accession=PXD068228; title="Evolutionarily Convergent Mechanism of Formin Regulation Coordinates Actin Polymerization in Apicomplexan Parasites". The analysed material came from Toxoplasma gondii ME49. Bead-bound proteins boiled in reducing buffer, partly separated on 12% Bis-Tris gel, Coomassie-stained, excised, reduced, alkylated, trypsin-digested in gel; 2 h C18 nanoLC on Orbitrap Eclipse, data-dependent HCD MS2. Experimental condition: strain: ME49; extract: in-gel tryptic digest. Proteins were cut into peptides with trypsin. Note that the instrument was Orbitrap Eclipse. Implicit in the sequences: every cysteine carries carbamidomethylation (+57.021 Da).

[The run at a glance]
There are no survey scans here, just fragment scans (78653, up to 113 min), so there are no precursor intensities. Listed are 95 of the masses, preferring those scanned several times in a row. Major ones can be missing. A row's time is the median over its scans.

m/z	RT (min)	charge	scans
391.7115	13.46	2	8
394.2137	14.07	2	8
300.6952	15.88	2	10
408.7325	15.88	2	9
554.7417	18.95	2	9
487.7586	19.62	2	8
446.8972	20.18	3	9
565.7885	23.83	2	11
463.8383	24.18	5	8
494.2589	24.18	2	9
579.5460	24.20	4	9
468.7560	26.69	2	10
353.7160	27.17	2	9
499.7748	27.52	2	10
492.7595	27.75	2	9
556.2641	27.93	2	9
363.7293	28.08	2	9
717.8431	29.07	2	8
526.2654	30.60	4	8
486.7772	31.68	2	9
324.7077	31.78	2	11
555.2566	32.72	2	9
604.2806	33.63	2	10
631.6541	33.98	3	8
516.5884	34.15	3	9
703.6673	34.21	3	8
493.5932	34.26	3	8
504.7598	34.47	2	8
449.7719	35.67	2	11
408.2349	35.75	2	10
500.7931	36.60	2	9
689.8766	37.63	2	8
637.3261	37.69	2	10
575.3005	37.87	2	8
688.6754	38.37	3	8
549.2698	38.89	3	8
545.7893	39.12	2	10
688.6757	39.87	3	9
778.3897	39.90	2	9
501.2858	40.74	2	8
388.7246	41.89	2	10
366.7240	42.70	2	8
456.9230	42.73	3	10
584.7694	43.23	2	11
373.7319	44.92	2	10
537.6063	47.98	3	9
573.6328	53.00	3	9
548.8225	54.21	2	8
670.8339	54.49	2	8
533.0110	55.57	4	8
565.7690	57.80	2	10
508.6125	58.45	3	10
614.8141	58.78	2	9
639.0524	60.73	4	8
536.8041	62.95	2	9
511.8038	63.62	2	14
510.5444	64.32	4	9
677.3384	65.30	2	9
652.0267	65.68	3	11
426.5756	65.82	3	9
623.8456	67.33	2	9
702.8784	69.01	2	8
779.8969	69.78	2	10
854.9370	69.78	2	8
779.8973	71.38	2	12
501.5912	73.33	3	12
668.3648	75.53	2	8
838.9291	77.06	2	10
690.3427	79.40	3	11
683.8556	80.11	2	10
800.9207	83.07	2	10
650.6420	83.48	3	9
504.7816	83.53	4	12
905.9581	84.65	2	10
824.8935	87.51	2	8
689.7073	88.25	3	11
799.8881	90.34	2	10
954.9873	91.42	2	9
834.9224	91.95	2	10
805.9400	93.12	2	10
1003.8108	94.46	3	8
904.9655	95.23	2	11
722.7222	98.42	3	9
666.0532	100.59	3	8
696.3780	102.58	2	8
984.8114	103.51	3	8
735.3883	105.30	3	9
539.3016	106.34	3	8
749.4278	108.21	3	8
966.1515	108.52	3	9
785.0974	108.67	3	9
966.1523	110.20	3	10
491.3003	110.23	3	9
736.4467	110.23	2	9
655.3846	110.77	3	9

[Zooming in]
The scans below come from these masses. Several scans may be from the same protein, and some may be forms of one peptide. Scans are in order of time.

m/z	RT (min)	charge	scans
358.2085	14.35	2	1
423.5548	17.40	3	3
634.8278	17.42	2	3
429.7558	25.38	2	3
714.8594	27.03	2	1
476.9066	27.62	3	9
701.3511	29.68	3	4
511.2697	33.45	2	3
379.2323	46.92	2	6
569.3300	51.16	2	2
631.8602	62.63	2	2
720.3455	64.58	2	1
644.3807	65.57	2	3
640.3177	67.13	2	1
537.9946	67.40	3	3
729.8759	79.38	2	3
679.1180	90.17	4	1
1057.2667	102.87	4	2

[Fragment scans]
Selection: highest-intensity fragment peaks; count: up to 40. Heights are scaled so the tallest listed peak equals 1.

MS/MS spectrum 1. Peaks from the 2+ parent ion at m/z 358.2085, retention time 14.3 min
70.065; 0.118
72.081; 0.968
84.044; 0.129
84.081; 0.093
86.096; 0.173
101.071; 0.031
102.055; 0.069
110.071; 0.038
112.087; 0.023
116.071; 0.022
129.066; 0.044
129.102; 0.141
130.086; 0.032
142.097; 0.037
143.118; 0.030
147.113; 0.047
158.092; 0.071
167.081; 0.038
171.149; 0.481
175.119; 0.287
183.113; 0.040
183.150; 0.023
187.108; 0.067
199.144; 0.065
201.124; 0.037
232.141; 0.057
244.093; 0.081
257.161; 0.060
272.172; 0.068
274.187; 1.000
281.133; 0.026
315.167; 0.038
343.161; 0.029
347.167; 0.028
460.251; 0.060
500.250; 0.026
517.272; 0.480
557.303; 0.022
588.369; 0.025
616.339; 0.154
Interpretation: VVGADVR [0.99]
Protein: Dihydrolipoyl dehydrogenase (PDHE3II, S8F5G1)
Marked peaks: y2 (274.187) | Imm-V (72.081) | a2 (171.149) | y5 (517.272) | y1 (175.119) | y6 (616.339) | int. GAD (244.093) | y1-NH3 (158.092) | b2 (199.144) | y2-NH3 (257.161) | y4 (460.251) | int. GA (129.066) | int. GA-CO (101.071) | int. VGAD (343.161) | y5-NH3 (500.250) | Imm-R-NH3 (112.087)

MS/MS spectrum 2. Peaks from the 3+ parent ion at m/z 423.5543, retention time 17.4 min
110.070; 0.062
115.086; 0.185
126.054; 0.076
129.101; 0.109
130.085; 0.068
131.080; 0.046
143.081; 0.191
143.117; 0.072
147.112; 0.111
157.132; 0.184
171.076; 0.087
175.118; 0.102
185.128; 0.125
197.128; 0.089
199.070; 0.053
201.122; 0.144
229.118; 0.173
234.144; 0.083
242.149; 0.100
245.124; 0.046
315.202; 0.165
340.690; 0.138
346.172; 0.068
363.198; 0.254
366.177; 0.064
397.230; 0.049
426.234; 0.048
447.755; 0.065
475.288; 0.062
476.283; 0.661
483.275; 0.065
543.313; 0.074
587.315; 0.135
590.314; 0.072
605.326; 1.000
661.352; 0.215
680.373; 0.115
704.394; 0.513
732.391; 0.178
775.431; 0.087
Interpretation: ESSATLHVEPAK [0.99]
Protein: Dihydrolipoyl dehydrogenase (PDHE3II, S8F5G1)
Marked peaks: y3 (315.202) | y2-NH3 (201.122) | y6++ (340.690) | y6 (680.373) | y1 (147.112) | y1-H2O (129.101) | y5 (543.313) | y1-NH3 (130.085) | y9++ (483.275) | y8++ (447.755) | int. HVE (366.177) | Imm-H (110.070) | b2-H2O (199.070) | y7++ (397.230) | y4-H2O (426.234)
Looks chimeric with: AAVEITSR, 2+, precursor 423.74. Ions: b2 (143.081) | y1 (175.118) | b3 (242.149) | y3 (363.198) | y4 (476.283) | y5 (605.326) | y6 (704.394) | y7 (775.431)

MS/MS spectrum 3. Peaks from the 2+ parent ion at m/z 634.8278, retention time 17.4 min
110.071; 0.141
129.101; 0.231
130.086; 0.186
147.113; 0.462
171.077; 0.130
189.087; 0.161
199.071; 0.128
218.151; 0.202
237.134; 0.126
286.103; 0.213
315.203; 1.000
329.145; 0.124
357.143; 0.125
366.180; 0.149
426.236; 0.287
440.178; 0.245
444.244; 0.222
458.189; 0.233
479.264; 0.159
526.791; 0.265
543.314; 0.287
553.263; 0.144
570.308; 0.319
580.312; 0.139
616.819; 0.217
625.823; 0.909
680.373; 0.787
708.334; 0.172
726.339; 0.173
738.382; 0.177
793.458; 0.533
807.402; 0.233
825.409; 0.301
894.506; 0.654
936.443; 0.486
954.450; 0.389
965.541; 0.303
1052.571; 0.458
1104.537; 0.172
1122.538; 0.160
The same neutral mass as scan 2, in a different charge state and at about the same time. Shared peaks include scan 2's y1, y3, y5 and y6.
Interpretation: ESSATLHVEPAK [0.99]
Protein: Dihydrolipoyl dehydrogenase (PDHE3II, S8F5G1)
Marked peaks: y3 (315.203) | precursor-H2O++ (625.823) | y6 (680.373) | y8 (894.506) | y7 (793.458) | b9-H2O (936.443) | y1 (147.113) | y10 (1052.571) | b9 (954.450) | y11++ (570.308) | y9 (965.541) | b8 (825.409) | y4-H2O (426.236) | y5 (543.314) | y10++ (526.791) | b5-H2O (458.189) | b8-H2O (807.402) | y1-H2O (129.101) | y4 (444.244) | b3-H2O (286.103) | y2 (218.151) | y1-NH3 (130.086) | b7 (726.339) | b7-H2O (708.334) | b11-H2O (1104.537) | a2 (189.087) | b11 (1122.538) | int. LHVE (479.264) | int. HVE (366.180) | Imm-H (110.071) | b2-H2O (199.071) | int. HV (237.134) | b4-H2O (357.143)

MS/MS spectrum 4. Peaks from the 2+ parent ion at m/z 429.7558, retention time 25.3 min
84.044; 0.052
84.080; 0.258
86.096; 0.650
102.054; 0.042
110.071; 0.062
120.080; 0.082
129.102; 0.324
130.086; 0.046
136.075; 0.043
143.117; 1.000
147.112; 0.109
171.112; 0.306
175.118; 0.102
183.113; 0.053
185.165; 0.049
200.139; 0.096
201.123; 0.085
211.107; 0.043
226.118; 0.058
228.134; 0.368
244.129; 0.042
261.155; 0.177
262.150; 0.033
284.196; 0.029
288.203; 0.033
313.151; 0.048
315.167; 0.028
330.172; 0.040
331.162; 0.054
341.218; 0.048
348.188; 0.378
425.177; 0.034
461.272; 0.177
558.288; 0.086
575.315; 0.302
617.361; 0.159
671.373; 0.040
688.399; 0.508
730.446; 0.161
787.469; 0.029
Interpretation: AVLNISNK [0.99]
Protein: Dihydrolipoyl dehydrogenase (PDHE3II, S8F5G1)
Marked peaks: a2 (143.117) | Imm-L/I (86.096) | y6 (688.399) | y3 (348.188) | int. LN (228.134) | y1-H2O (129.102) | b2 (171.112) | y5 (575.315) | Imm-K-NH3 (84.080) | y2 (261.155) | y4 (461.272) | y1 (147.112) | int. LN-CO (200.139) | y5-NH3 (558.288) | int. IS (201.123) | y3-NH3 (331.162) | int. IS-H2O (183.113) | int. LNI (341.218) | y1-NH3 (130.086) | y2-NH3 (244.129) | y6-NH3 (671.373) | y7 (787.469) | b3 (284.196) | int. NIS (315.167)

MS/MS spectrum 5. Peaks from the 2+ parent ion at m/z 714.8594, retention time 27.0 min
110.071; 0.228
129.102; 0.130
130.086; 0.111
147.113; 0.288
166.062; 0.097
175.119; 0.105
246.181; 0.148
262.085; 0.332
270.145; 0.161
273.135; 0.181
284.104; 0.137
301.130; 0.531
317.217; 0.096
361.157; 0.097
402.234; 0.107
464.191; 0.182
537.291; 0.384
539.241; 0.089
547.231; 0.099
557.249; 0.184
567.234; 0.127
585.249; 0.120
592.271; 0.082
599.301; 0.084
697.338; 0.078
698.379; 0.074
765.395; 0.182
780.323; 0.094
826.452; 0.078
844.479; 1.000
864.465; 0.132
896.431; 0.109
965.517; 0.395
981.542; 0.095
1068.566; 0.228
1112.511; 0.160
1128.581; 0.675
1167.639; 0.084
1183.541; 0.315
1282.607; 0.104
Interpretation: TCVSHPTLSEAVK [0.99]
Protein: Dihydrolipoyl dehydrogenase (PDHE3II, S8F5G1)
Marked peaks: y8 (844.479) | b2 (262.085) | b11 (1183.541) | y1 (147.113) | Imm-H (110.071) | y10 (1068.566) | a5 (557.249) | b10 (1112.511) | y2 (246.181) | y1-H2O (129.102) | b5-H2O (567.234) | b5 (585.249) | y1-NH3 (130.086) | b8 (896.431) | b12 (1282.607) | b3 (361.157) | y3 (317.217) | y9 (981.542) | int. PTLSEA (599.301) | y11 (1167.639) | b11++ (592.271)

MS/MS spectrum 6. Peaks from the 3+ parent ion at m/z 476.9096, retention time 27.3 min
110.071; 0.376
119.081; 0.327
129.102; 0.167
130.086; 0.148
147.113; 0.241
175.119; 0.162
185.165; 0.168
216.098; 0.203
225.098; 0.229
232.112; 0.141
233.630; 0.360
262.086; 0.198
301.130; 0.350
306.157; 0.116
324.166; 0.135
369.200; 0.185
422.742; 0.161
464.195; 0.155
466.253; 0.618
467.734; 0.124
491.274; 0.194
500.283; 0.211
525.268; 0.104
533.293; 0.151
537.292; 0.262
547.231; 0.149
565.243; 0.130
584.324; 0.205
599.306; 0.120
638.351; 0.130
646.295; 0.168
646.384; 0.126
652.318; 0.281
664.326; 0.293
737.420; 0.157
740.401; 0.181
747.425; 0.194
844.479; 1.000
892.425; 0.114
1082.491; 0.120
Same neutral mass as scan 5, at another charge and at about the same time. Shared peaks include that scan's b2, y1 and y8.
Interpretation: TCVSHPTLSEAVK [0.99]
Protein: Dihydrolipoyl dehydrogenase (PDHE3II, S8F5G1)
Marked peaks: y8 (844.479) | Imm-H (110.071) | y1 (147.113) | y11++ (584.324) | b2 (262.086) | y9++ (491.274) | y7 (747.425) | y1-H2O (129.102) | y8++ (422.742) | y5 (533.293) | y1-NH3 (130.086) | int. VSH (324.166) | y6 (646.384) | int. PTLSEA (599.306) | int. VSH-H2O (306.157)
Looks chimeric with: YHYTVIDAPGHR, 3+, precursor 476.91. Ions: y1 (175.119) | b2 (301.130) | y3 (369.200) | b3 (464.195) | y4 (466.253) | y5 (537.292) | b4 (565.243) | y6 (652.318) | b7 (892.425)

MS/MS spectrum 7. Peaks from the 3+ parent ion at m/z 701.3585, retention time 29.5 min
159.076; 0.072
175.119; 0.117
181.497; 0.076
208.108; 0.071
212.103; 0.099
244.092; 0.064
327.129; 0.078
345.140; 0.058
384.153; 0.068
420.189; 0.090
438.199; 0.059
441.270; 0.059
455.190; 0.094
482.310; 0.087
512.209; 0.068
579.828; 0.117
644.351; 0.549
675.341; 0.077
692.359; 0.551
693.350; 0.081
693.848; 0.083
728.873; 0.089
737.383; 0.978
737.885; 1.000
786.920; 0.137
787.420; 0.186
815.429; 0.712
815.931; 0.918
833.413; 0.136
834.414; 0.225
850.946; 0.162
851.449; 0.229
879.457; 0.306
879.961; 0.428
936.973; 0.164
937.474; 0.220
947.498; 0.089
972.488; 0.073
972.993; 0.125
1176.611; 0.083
Interpretation: GTADALFAECLESIRHRR [0.90]
Protein: Ribosomal protein S18, putative (TGME49_222990, S8F879)
Marked peaks: y14++ isotope (879.961) | y14++ (879.457) | y15++ isotope (937.474) | y12++ (787.420) | y15++ (936.973) | y16++ isotope (972.993) | y1 (175.119) | b3-H2O (212.103) | b4-H2O (327.129) | y16++ (972.488) | b2 (159.076) | b4 (345.140)

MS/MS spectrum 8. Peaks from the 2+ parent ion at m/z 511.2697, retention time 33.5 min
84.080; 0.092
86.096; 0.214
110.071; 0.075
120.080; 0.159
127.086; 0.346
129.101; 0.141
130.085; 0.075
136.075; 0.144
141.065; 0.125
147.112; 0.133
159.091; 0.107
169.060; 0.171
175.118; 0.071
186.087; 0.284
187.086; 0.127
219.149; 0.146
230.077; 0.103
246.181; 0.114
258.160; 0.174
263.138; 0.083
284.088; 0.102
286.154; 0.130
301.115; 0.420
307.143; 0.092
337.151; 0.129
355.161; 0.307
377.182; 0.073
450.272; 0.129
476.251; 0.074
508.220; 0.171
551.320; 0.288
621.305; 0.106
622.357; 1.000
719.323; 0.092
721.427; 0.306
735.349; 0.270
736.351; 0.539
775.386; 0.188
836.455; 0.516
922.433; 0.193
Interpretation: ANDVATGFVK [0.99]
Protein: Dihydrolipoyl dehydrogenase (PDHE3II, S8F5G1)
Marked peaks: y6 (622.357) | y8 (836.455) | b3 (301.115) | y7 (721.427) | y5 (551.320) | b2 (186.087) | b2-NH3 (169.060) | Imm-F (120.080) | y1-H2O (129.101) | y1 (147.112) | y4 (450.272) | y2 (246.181) | int. ND (230.077) | b3-NH3 (284.088) | Imm-K-NH3 (84.080) | y1-NH3 (130.085) | int. ATGF (377.182)

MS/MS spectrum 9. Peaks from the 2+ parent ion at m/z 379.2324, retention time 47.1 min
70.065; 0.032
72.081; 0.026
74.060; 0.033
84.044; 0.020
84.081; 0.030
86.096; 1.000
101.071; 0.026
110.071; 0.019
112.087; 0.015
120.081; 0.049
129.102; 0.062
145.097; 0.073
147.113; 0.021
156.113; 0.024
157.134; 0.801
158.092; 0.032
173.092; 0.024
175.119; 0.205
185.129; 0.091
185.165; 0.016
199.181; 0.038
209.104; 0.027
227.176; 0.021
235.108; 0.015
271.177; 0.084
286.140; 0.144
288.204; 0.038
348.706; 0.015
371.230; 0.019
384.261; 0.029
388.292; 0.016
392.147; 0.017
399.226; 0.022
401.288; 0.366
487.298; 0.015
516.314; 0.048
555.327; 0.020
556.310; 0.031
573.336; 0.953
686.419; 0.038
Interpretation: AIGDLIR [0.50] / ALGDLLR [0.50]
Protein: Dihydrolipoyl dehydrogenase (PDHE3II, S8F5G1)
Marked peaks for the leading candidate: Imm-L/I (86.096) | y5 (573.336) | a2 (157.134) | y3 (401.288) | y1 (175.119) | int. IGD (286.140) | b2 (185.129) | y2-NH3 (271.177) | y4 (516.314) | y6 (686.419) | y2 (288.204) | int. LI-CO (199.181) | y1-NH3 (158.092) | y5-NH3 (556.310) | y3-NH3 (384.261) | int. IGDL (399.226) | int. LI (227.176) | y5-H2O (555.327) | Imm-R-NH3 (112.087)

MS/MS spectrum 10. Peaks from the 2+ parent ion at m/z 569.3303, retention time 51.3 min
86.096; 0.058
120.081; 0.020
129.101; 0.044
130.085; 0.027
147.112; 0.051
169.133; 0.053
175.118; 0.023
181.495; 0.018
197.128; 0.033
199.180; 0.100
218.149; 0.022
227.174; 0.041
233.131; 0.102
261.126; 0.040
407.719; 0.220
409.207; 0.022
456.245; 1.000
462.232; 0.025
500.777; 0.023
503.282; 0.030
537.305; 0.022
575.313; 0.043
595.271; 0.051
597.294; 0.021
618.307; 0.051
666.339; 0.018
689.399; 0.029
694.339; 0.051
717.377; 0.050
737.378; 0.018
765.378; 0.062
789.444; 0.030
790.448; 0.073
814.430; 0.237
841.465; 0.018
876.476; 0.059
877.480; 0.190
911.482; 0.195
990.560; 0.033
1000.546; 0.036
Interpretation: LLPPVDGEVAK [0.99]
Protein: Dihydrolipoyl dehydrogenase (PDHE3II, S8F5G1)
Marked peaks: y9++ (456.245) | y8 (814.430) | y8++ (407.719) | y9 (911.482) | a2 (199.180) | Imm-L/I (86.096) | int. PV-CO (169.133) | int. PPVDGE (595.271) | y1 (147.112) | y6 (618.307) | y7 (717.377) | y1-H2O (129.101) | b2 (227.174) | int. PV (197.128) | y5 (503.282) | y1-NH3 (130.085) | int. PPVD (409.207) | y2 (218.149)
Looks chimeric with: M(ox)LSTLLSAER, 2+, precursor 568.80. Ions: y1 (175.118) | b2 (261.126) | y4 (462.232) | y5 (575.313) | y7 (789.444) | y8 (876.476)

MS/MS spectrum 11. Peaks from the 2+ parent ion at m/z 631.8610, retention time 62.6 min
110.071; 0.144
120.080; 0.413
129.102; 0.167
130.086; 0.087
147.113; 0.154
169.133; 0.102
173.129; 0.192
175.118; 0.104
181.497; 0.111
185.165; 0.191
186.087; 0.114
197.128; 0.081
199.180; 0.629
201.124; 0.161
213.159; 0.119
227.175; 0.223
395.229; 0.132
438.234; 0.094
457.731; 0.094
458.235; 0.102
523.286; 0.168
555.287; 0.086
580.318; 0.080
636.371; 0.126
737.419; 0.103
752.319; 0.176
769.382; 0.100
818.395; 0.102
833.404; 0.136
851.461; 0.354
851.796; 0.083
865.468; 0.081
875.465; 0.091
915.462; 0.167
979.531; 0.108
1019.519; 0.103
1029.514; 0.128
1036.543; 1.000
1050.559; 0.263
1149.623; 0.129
Interpretation: LLGQNTLQFTK [0.99]
Protein: Ribosomal protein S18, putative (TGME49_222990, S8F879)
Marked peaks: y9 (1036.543) | a2 (199.180) | Imm-F (120.080) | y7 (851.461) | b2 (227.175) | y4 (523.286) | y1-H2O (129.102) | y1 (147.113) | y3 (395.229) | y10 (1149.623) | y5 (636.371) | int. GQ (186.087) | y6 (737.419) | y9-NH3 (1019.519) | y1-NH3 (130.086)

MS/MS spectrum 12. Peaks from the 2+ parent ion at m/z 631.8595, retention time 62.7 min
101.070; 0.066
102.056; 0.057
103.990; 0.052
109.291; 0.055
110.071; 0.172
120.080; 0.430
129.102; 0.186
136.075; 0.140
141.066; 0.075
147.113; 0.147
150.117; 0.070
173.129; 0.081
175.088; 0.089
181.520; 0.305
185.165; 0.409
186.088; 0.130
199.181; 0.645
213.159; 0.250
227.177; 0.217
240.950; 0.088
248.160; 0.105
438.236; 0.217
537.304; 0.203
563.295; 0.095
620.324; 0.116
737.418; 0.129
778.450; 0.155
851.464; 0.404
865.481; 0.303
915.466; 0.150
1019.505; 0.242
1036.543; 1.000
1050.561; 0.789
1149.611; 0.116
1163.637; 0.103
The same precursor as scan 11 and at about the same time. The peaks in common include that scan's b2, y1, y6, y7, y9 and y10.
Interpretation: LLGQNTLQFTK [0.99]
Protein: Ribosomal protein S18, putative (TGME49_222990, S8F879)
Marked peaks: y9 (1036.543) | a2 (199.181) | Imm-F (120.080) | y7 (851.464) | y9-NH3 (1019.505) | b2 (227.177) | y1-H2O (129.102) | y1 (147.113) | int. GQ (186.088) | y6 (737.418) | y10 (1149.611) | y2 (248.160) | Imm-Q (101.070)

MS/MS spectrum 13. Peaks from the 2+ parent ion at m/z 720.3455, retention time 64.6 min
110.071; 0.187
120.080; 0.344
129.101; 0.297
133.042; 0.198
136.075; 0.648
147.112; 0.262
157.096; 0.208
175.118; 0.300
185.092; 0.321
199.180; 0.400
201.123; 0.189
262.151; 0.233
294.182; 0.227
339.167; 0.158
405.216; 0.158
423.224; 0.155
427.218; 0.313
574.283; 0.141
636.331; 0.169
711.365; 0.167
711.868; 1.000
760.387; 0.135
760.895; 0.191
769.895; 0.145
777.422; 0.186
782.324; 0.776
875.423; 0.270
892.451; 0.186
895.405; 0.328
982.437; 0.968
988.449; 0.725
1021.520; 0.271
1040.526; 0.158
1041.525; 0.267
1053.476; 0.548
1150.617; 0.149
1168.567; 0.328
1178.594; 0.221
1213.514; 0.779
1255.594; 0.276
Interpretation: SPSFEQQFLNDK [0.85]
Protein: Ribosomal protein S18, putative (TGME49_222990, S8F879)
Marked peaks: Imm-F (120.080) | y9 (1168.567) | b2 (185.092) | y1-H2O (129.101) | y10 (1255.594) | y7-NH3 (875.423) | y1 (147.112) | a2 (157.096) | y7 (892.451) | y5 (636.331)

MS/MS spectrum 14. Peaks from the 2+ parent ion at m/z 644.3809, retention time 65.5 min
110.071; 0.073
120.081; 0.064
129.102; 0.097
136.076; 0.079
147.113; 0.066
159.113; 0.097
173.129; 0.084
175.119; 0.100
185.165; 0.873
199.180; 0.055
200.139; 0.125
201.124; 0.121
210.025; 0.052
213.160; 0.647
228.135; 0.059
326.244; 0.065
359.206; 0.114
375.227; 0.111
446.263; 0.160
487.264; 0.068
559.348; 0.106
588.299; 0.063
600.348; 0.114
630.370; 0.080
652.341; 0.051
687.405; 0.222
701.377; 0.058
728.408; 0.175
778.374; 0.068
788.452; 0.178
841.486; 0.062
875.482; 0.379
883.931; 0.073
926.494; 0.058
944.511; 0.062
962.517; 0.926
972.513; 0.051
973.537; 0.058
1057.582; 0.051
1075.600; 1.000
Interpretation: VIISSTGALALDK [0.99]
Protein: Dihydrolipoyl dehydrogenase (PDHE3II, S8F5G1)
Marked peaks: y11 (1075.600) | y10 (962.517) | a2 (185.165) | b2 (213.160) | y9 (875.482) | y7 (687.405) | y8 (788.452) | y4 (446.263) | int. IS (201.124) | y3 (375.227) | y5 (559.348) | y1-H2O (129.102) | int. IS-CO (173.129) | y1 (147.113) | b3 (326.244) | y10-H2O (944.511) | y11-H2O (1057.582)

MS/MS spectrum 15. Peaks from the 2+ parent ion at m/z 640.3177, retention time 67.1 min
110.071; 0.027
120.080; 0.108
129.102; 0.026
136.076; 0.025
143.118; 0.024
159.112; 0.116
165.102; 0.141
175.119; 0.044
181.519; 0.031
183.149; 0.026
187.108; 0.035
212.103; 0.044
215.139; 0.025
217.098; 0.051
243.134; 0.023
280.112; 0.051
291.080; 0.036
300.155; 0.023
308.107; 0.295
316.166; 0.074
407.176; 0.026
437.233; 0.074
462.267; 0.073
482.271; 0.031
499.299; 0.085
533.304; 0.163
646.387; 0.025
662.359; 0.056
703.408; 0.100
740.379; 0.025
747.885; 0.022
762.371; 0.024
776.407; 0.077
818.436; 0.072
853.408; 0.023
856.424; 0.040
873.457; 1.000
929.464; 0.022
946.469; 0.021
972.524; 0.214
Interpretation: FCVPNYPNIR [0.99]
Protein: Dihydrolipoyl dehydrogenase (PDHE3II, S8F5G1)
Marked peaks: y7 (873.457) | b2 (308.107) | y8 (972.524) | Imm-F (120.080) | y4 (499.299) | y6 (776.407) | y7++ (437.233) | y5 (662.359) | a2 (280.112) | y1 (175.119) | int. PN (212.103) | y7-NH3 (856.424) | y4-NH3 (482.271) | b3 (407.176) | Imm-Y (136.076)

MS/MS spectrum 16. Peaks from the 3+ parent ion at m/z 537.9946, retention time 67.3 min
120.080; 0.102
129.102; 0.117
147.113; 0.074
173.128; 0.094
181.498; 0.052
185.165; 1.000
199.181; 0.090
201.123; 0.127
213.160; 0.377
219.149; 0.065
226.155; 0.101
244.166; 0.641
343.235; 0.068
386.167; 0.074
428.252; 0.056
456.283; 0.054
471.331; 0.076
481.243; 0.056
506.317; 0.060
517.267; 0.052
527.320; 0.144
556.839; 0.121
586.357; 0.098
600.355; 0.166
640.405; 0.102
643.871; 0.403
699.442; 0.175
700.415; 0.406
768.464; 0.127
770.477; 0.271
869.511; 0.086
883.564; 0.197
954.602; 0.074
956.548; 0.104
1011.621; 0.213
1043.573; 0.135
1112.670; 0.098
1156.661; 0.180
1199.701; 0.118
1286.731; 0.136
Compared with scan 14, this peptide measures about 324.21 Da heavier. Recurring here: that scan's b2 and y1. Moved by the same mass: scan 14's y3 to 699.442 (y6 here), y4 to 770.477 (y7 here), y5 to 883.564 (y8 here), y7 to 1011.621 (y10 here), y8 to 1112.670 (y11 here).
Interpretation: VIISSTGALALDKVPK [0.99]
Protein: Dihydrolipoyl dehydrogenase (PDHE3II, S8F5G1)
Marked peaks: a2 (185.165) | y2 (244.166) | y14++ (700.415) | y13++ (643.871) | b2 (213.160) | y7 (770.477) | y10 (1011.621) | y8 (883.564) | y6 (699.442) | y12++ (600.355) | y13 (1286.731) | int. IS (201.123) | y11++ (556.839) | y12 (1199.701) | y1-H2O (129.102) | y2-H2O (226.155) | y5 (586.357) | y11 (1112.670) | int. IS-CO (173.128) | y4 (471.331) | y9 (954.602) | y1 (147.113) | y3 (343.235) | y10++ (506.317) | int. ALDK (428.252) | int. LDKV (456.283)

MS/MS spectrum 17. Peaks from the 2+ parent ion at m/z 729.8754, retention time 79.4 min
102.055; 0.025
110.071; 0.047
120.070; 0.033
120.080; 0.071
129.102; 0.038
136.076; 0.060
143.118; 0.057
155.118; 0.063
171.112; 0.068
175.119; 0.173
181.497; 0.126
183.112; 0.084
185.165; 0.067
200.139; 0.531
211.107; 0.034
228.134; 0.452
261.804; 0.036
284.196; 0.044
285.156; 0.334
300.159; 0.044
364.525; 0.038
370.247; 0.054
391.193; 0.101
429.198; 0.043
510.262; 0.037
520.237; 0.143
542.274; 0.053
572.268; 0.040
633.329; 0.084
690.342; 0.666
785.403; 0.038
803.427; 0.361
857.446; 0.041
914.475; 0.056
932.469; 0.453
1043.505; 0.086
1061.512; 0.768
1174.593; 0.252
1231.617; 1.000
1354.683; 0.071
Interpretation: NLGLEELGIETDR [0.99]
Protein: Dihydrolipoyl dehydrogenase (PDHE3II, S8F5G1)
Marked peaks: y11 (1231.617) | y9 (1061.512) | y6 (690.342) | a2 (200.139) | y8 (932.469) | b2 (228.134) | y7 (803.427) | b3 (285.156) | y10 (1174.593) | y1 (175.119) | y4 (520.237) | y3 (391.193) | y9-H2O (1043.505) | int. LG (171.112) | int. LG-CO (143.118) | int. LGL (284.196) | int. GLEE (429.198) | b2-NH3 (211.107) | Imm-E (102.055)

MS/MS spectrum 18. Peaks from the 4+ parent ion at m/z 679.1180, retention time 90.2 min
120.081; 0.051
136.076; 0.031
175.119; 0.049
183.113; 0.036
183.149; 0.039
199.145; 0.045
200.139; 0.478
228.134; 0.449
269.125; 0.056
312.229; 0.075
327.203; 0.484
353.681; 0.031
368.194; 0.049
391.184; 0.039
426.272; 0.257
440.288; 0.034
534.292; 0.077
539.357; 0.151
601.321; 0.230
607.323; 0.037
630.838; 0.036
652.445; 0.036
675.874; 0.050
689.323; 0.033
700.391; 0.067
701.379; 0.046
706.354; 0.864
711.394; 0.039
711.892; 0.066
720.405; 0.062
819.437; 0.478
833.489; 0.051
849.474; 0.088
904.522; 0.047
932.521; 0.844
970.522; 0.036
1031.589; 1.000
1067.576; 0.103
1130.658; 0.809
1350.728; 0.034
Interpretation: LDAGHIILATGSEASPLPGNVVPIDEK [0.90]
Protein: Dihydrolipoyl dehydrogenase (PDHE3II, S8F5G1)
Marked peaks: y5 (601.321) | y10 (1067.576) | y10++ (534.292) | y6 (700.391) | b7 (720.405) | b8 (833.489) | b9 (904.522) | y3 (391.184) | b6 (607.323) | b13-H2O++ (630.838) | y9 (970.522)

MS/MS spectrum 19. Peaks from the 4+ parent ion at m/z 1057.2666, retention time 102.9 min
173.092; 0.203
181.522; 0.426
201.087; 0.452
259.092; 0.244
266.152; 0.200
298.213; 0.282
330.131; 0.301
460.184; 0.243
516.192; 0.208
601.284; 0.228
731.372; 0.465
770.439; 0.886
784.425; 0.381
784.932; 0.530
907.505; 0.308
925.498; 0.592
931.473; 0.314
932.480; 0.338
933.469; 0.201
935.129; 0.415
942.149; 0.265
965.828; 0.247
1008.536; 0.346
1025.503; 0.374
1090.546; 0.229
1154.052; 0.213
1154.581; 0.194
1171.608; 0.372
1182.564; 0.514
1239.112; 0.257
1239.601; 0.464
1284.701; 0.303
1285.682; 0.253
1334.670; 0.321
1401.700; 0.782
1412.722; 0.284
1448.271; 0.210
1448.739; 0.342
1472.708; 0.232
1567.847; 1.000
Interpretation: AEEEGIACVEMIAGVGEGHVNYETIPSVIYTHPEIAGVGK [0.60]
Protein: Dihydrolipoyl dehydrogenase (PDHE3II, S8F5G1), if the peptide is right
Marked peaks: y15 (1567.847) | y8 (770.439) | y15++ isotope (784.932) | b2 (201.087) | y15++ (784.425) | y11 (1171.608) | y10 (1008.536) | y9 (907.505) | y12 (1284.701) | b3 (330.131) | int. ACVE (460.184) | b5 (516.192) | a2 (173.092) | y11-NH3 (1154.581)

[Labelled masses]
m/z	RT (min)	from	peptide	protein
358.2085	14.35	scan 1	VVGADVR	PDHE3II
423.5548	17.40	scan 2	ESSATLHVEPAK	PDHE3II
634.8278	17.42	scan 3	ESSATLHVEPAK	PDHE3II
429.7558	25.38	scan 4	AVLNISNK	PDHE3II
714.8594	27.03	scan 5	TCVSHPTLSEAVK	PDHE3II
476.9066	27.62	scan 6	TCVSHPTLSEAVK	PDHE3II
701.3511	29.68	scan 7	GTADALFAECLESIRHRR	Ribosomal protein S18, putative (S8F879)
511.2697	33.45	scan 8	ANDVATGFVK	PDHE3II
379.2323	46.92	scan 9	AIGDLIR (I or L uncertain)	PDHE3II
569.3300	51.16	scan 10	LLPPVDGEVAK	PDHE3II
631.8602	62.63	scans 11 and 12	LLGQNTLQFTK	Ribosomal protein S18, putative (S8F879)
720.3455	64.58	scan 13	SPSFEQQFLNDK	Ribosomal protein S18, putative (S8F879)
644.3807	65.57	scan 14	VIISSTGALALDK	PDHE3II
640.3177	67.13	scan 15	FCVPNYPNIR	PDHE3II
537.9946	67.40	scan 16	VIISSTGALALDKVPK	PDHE3II
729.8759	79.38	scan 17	NLGLEELGIETDR	PDHE3II
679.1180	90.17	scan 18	LDAGHIILATGSEASPLPGNVVPIDEK	PDHE3II
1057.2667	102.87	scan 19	AEEEGIACVEMIAGVGEGHVNYETIPSVIYTHPEIAGVGK (uncertain)	PDHE3II, if the peptide is right

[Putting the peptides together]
- Scans 1, 2, 3, 4, 5, 6, 8, 9, 10, 14, 15, 16, 17 and 18: 12 peptides of Dihydrolipoyl dehydrogenase (PDHE3II, S8F5G1). These scans cover residues 98-105, 182-224, 258-268, 287-305, 329-341, 351-367, 441-450 and 493-505 of its 519 residues. Scan 19 may belong here too.
- Scans 7, 11, 12 and 13: 3 peptides of Ribosomal protein S18, putative (TGME49_222990, S8F879). These scans cover residues 393-415 and 420-437 of its 738 residues.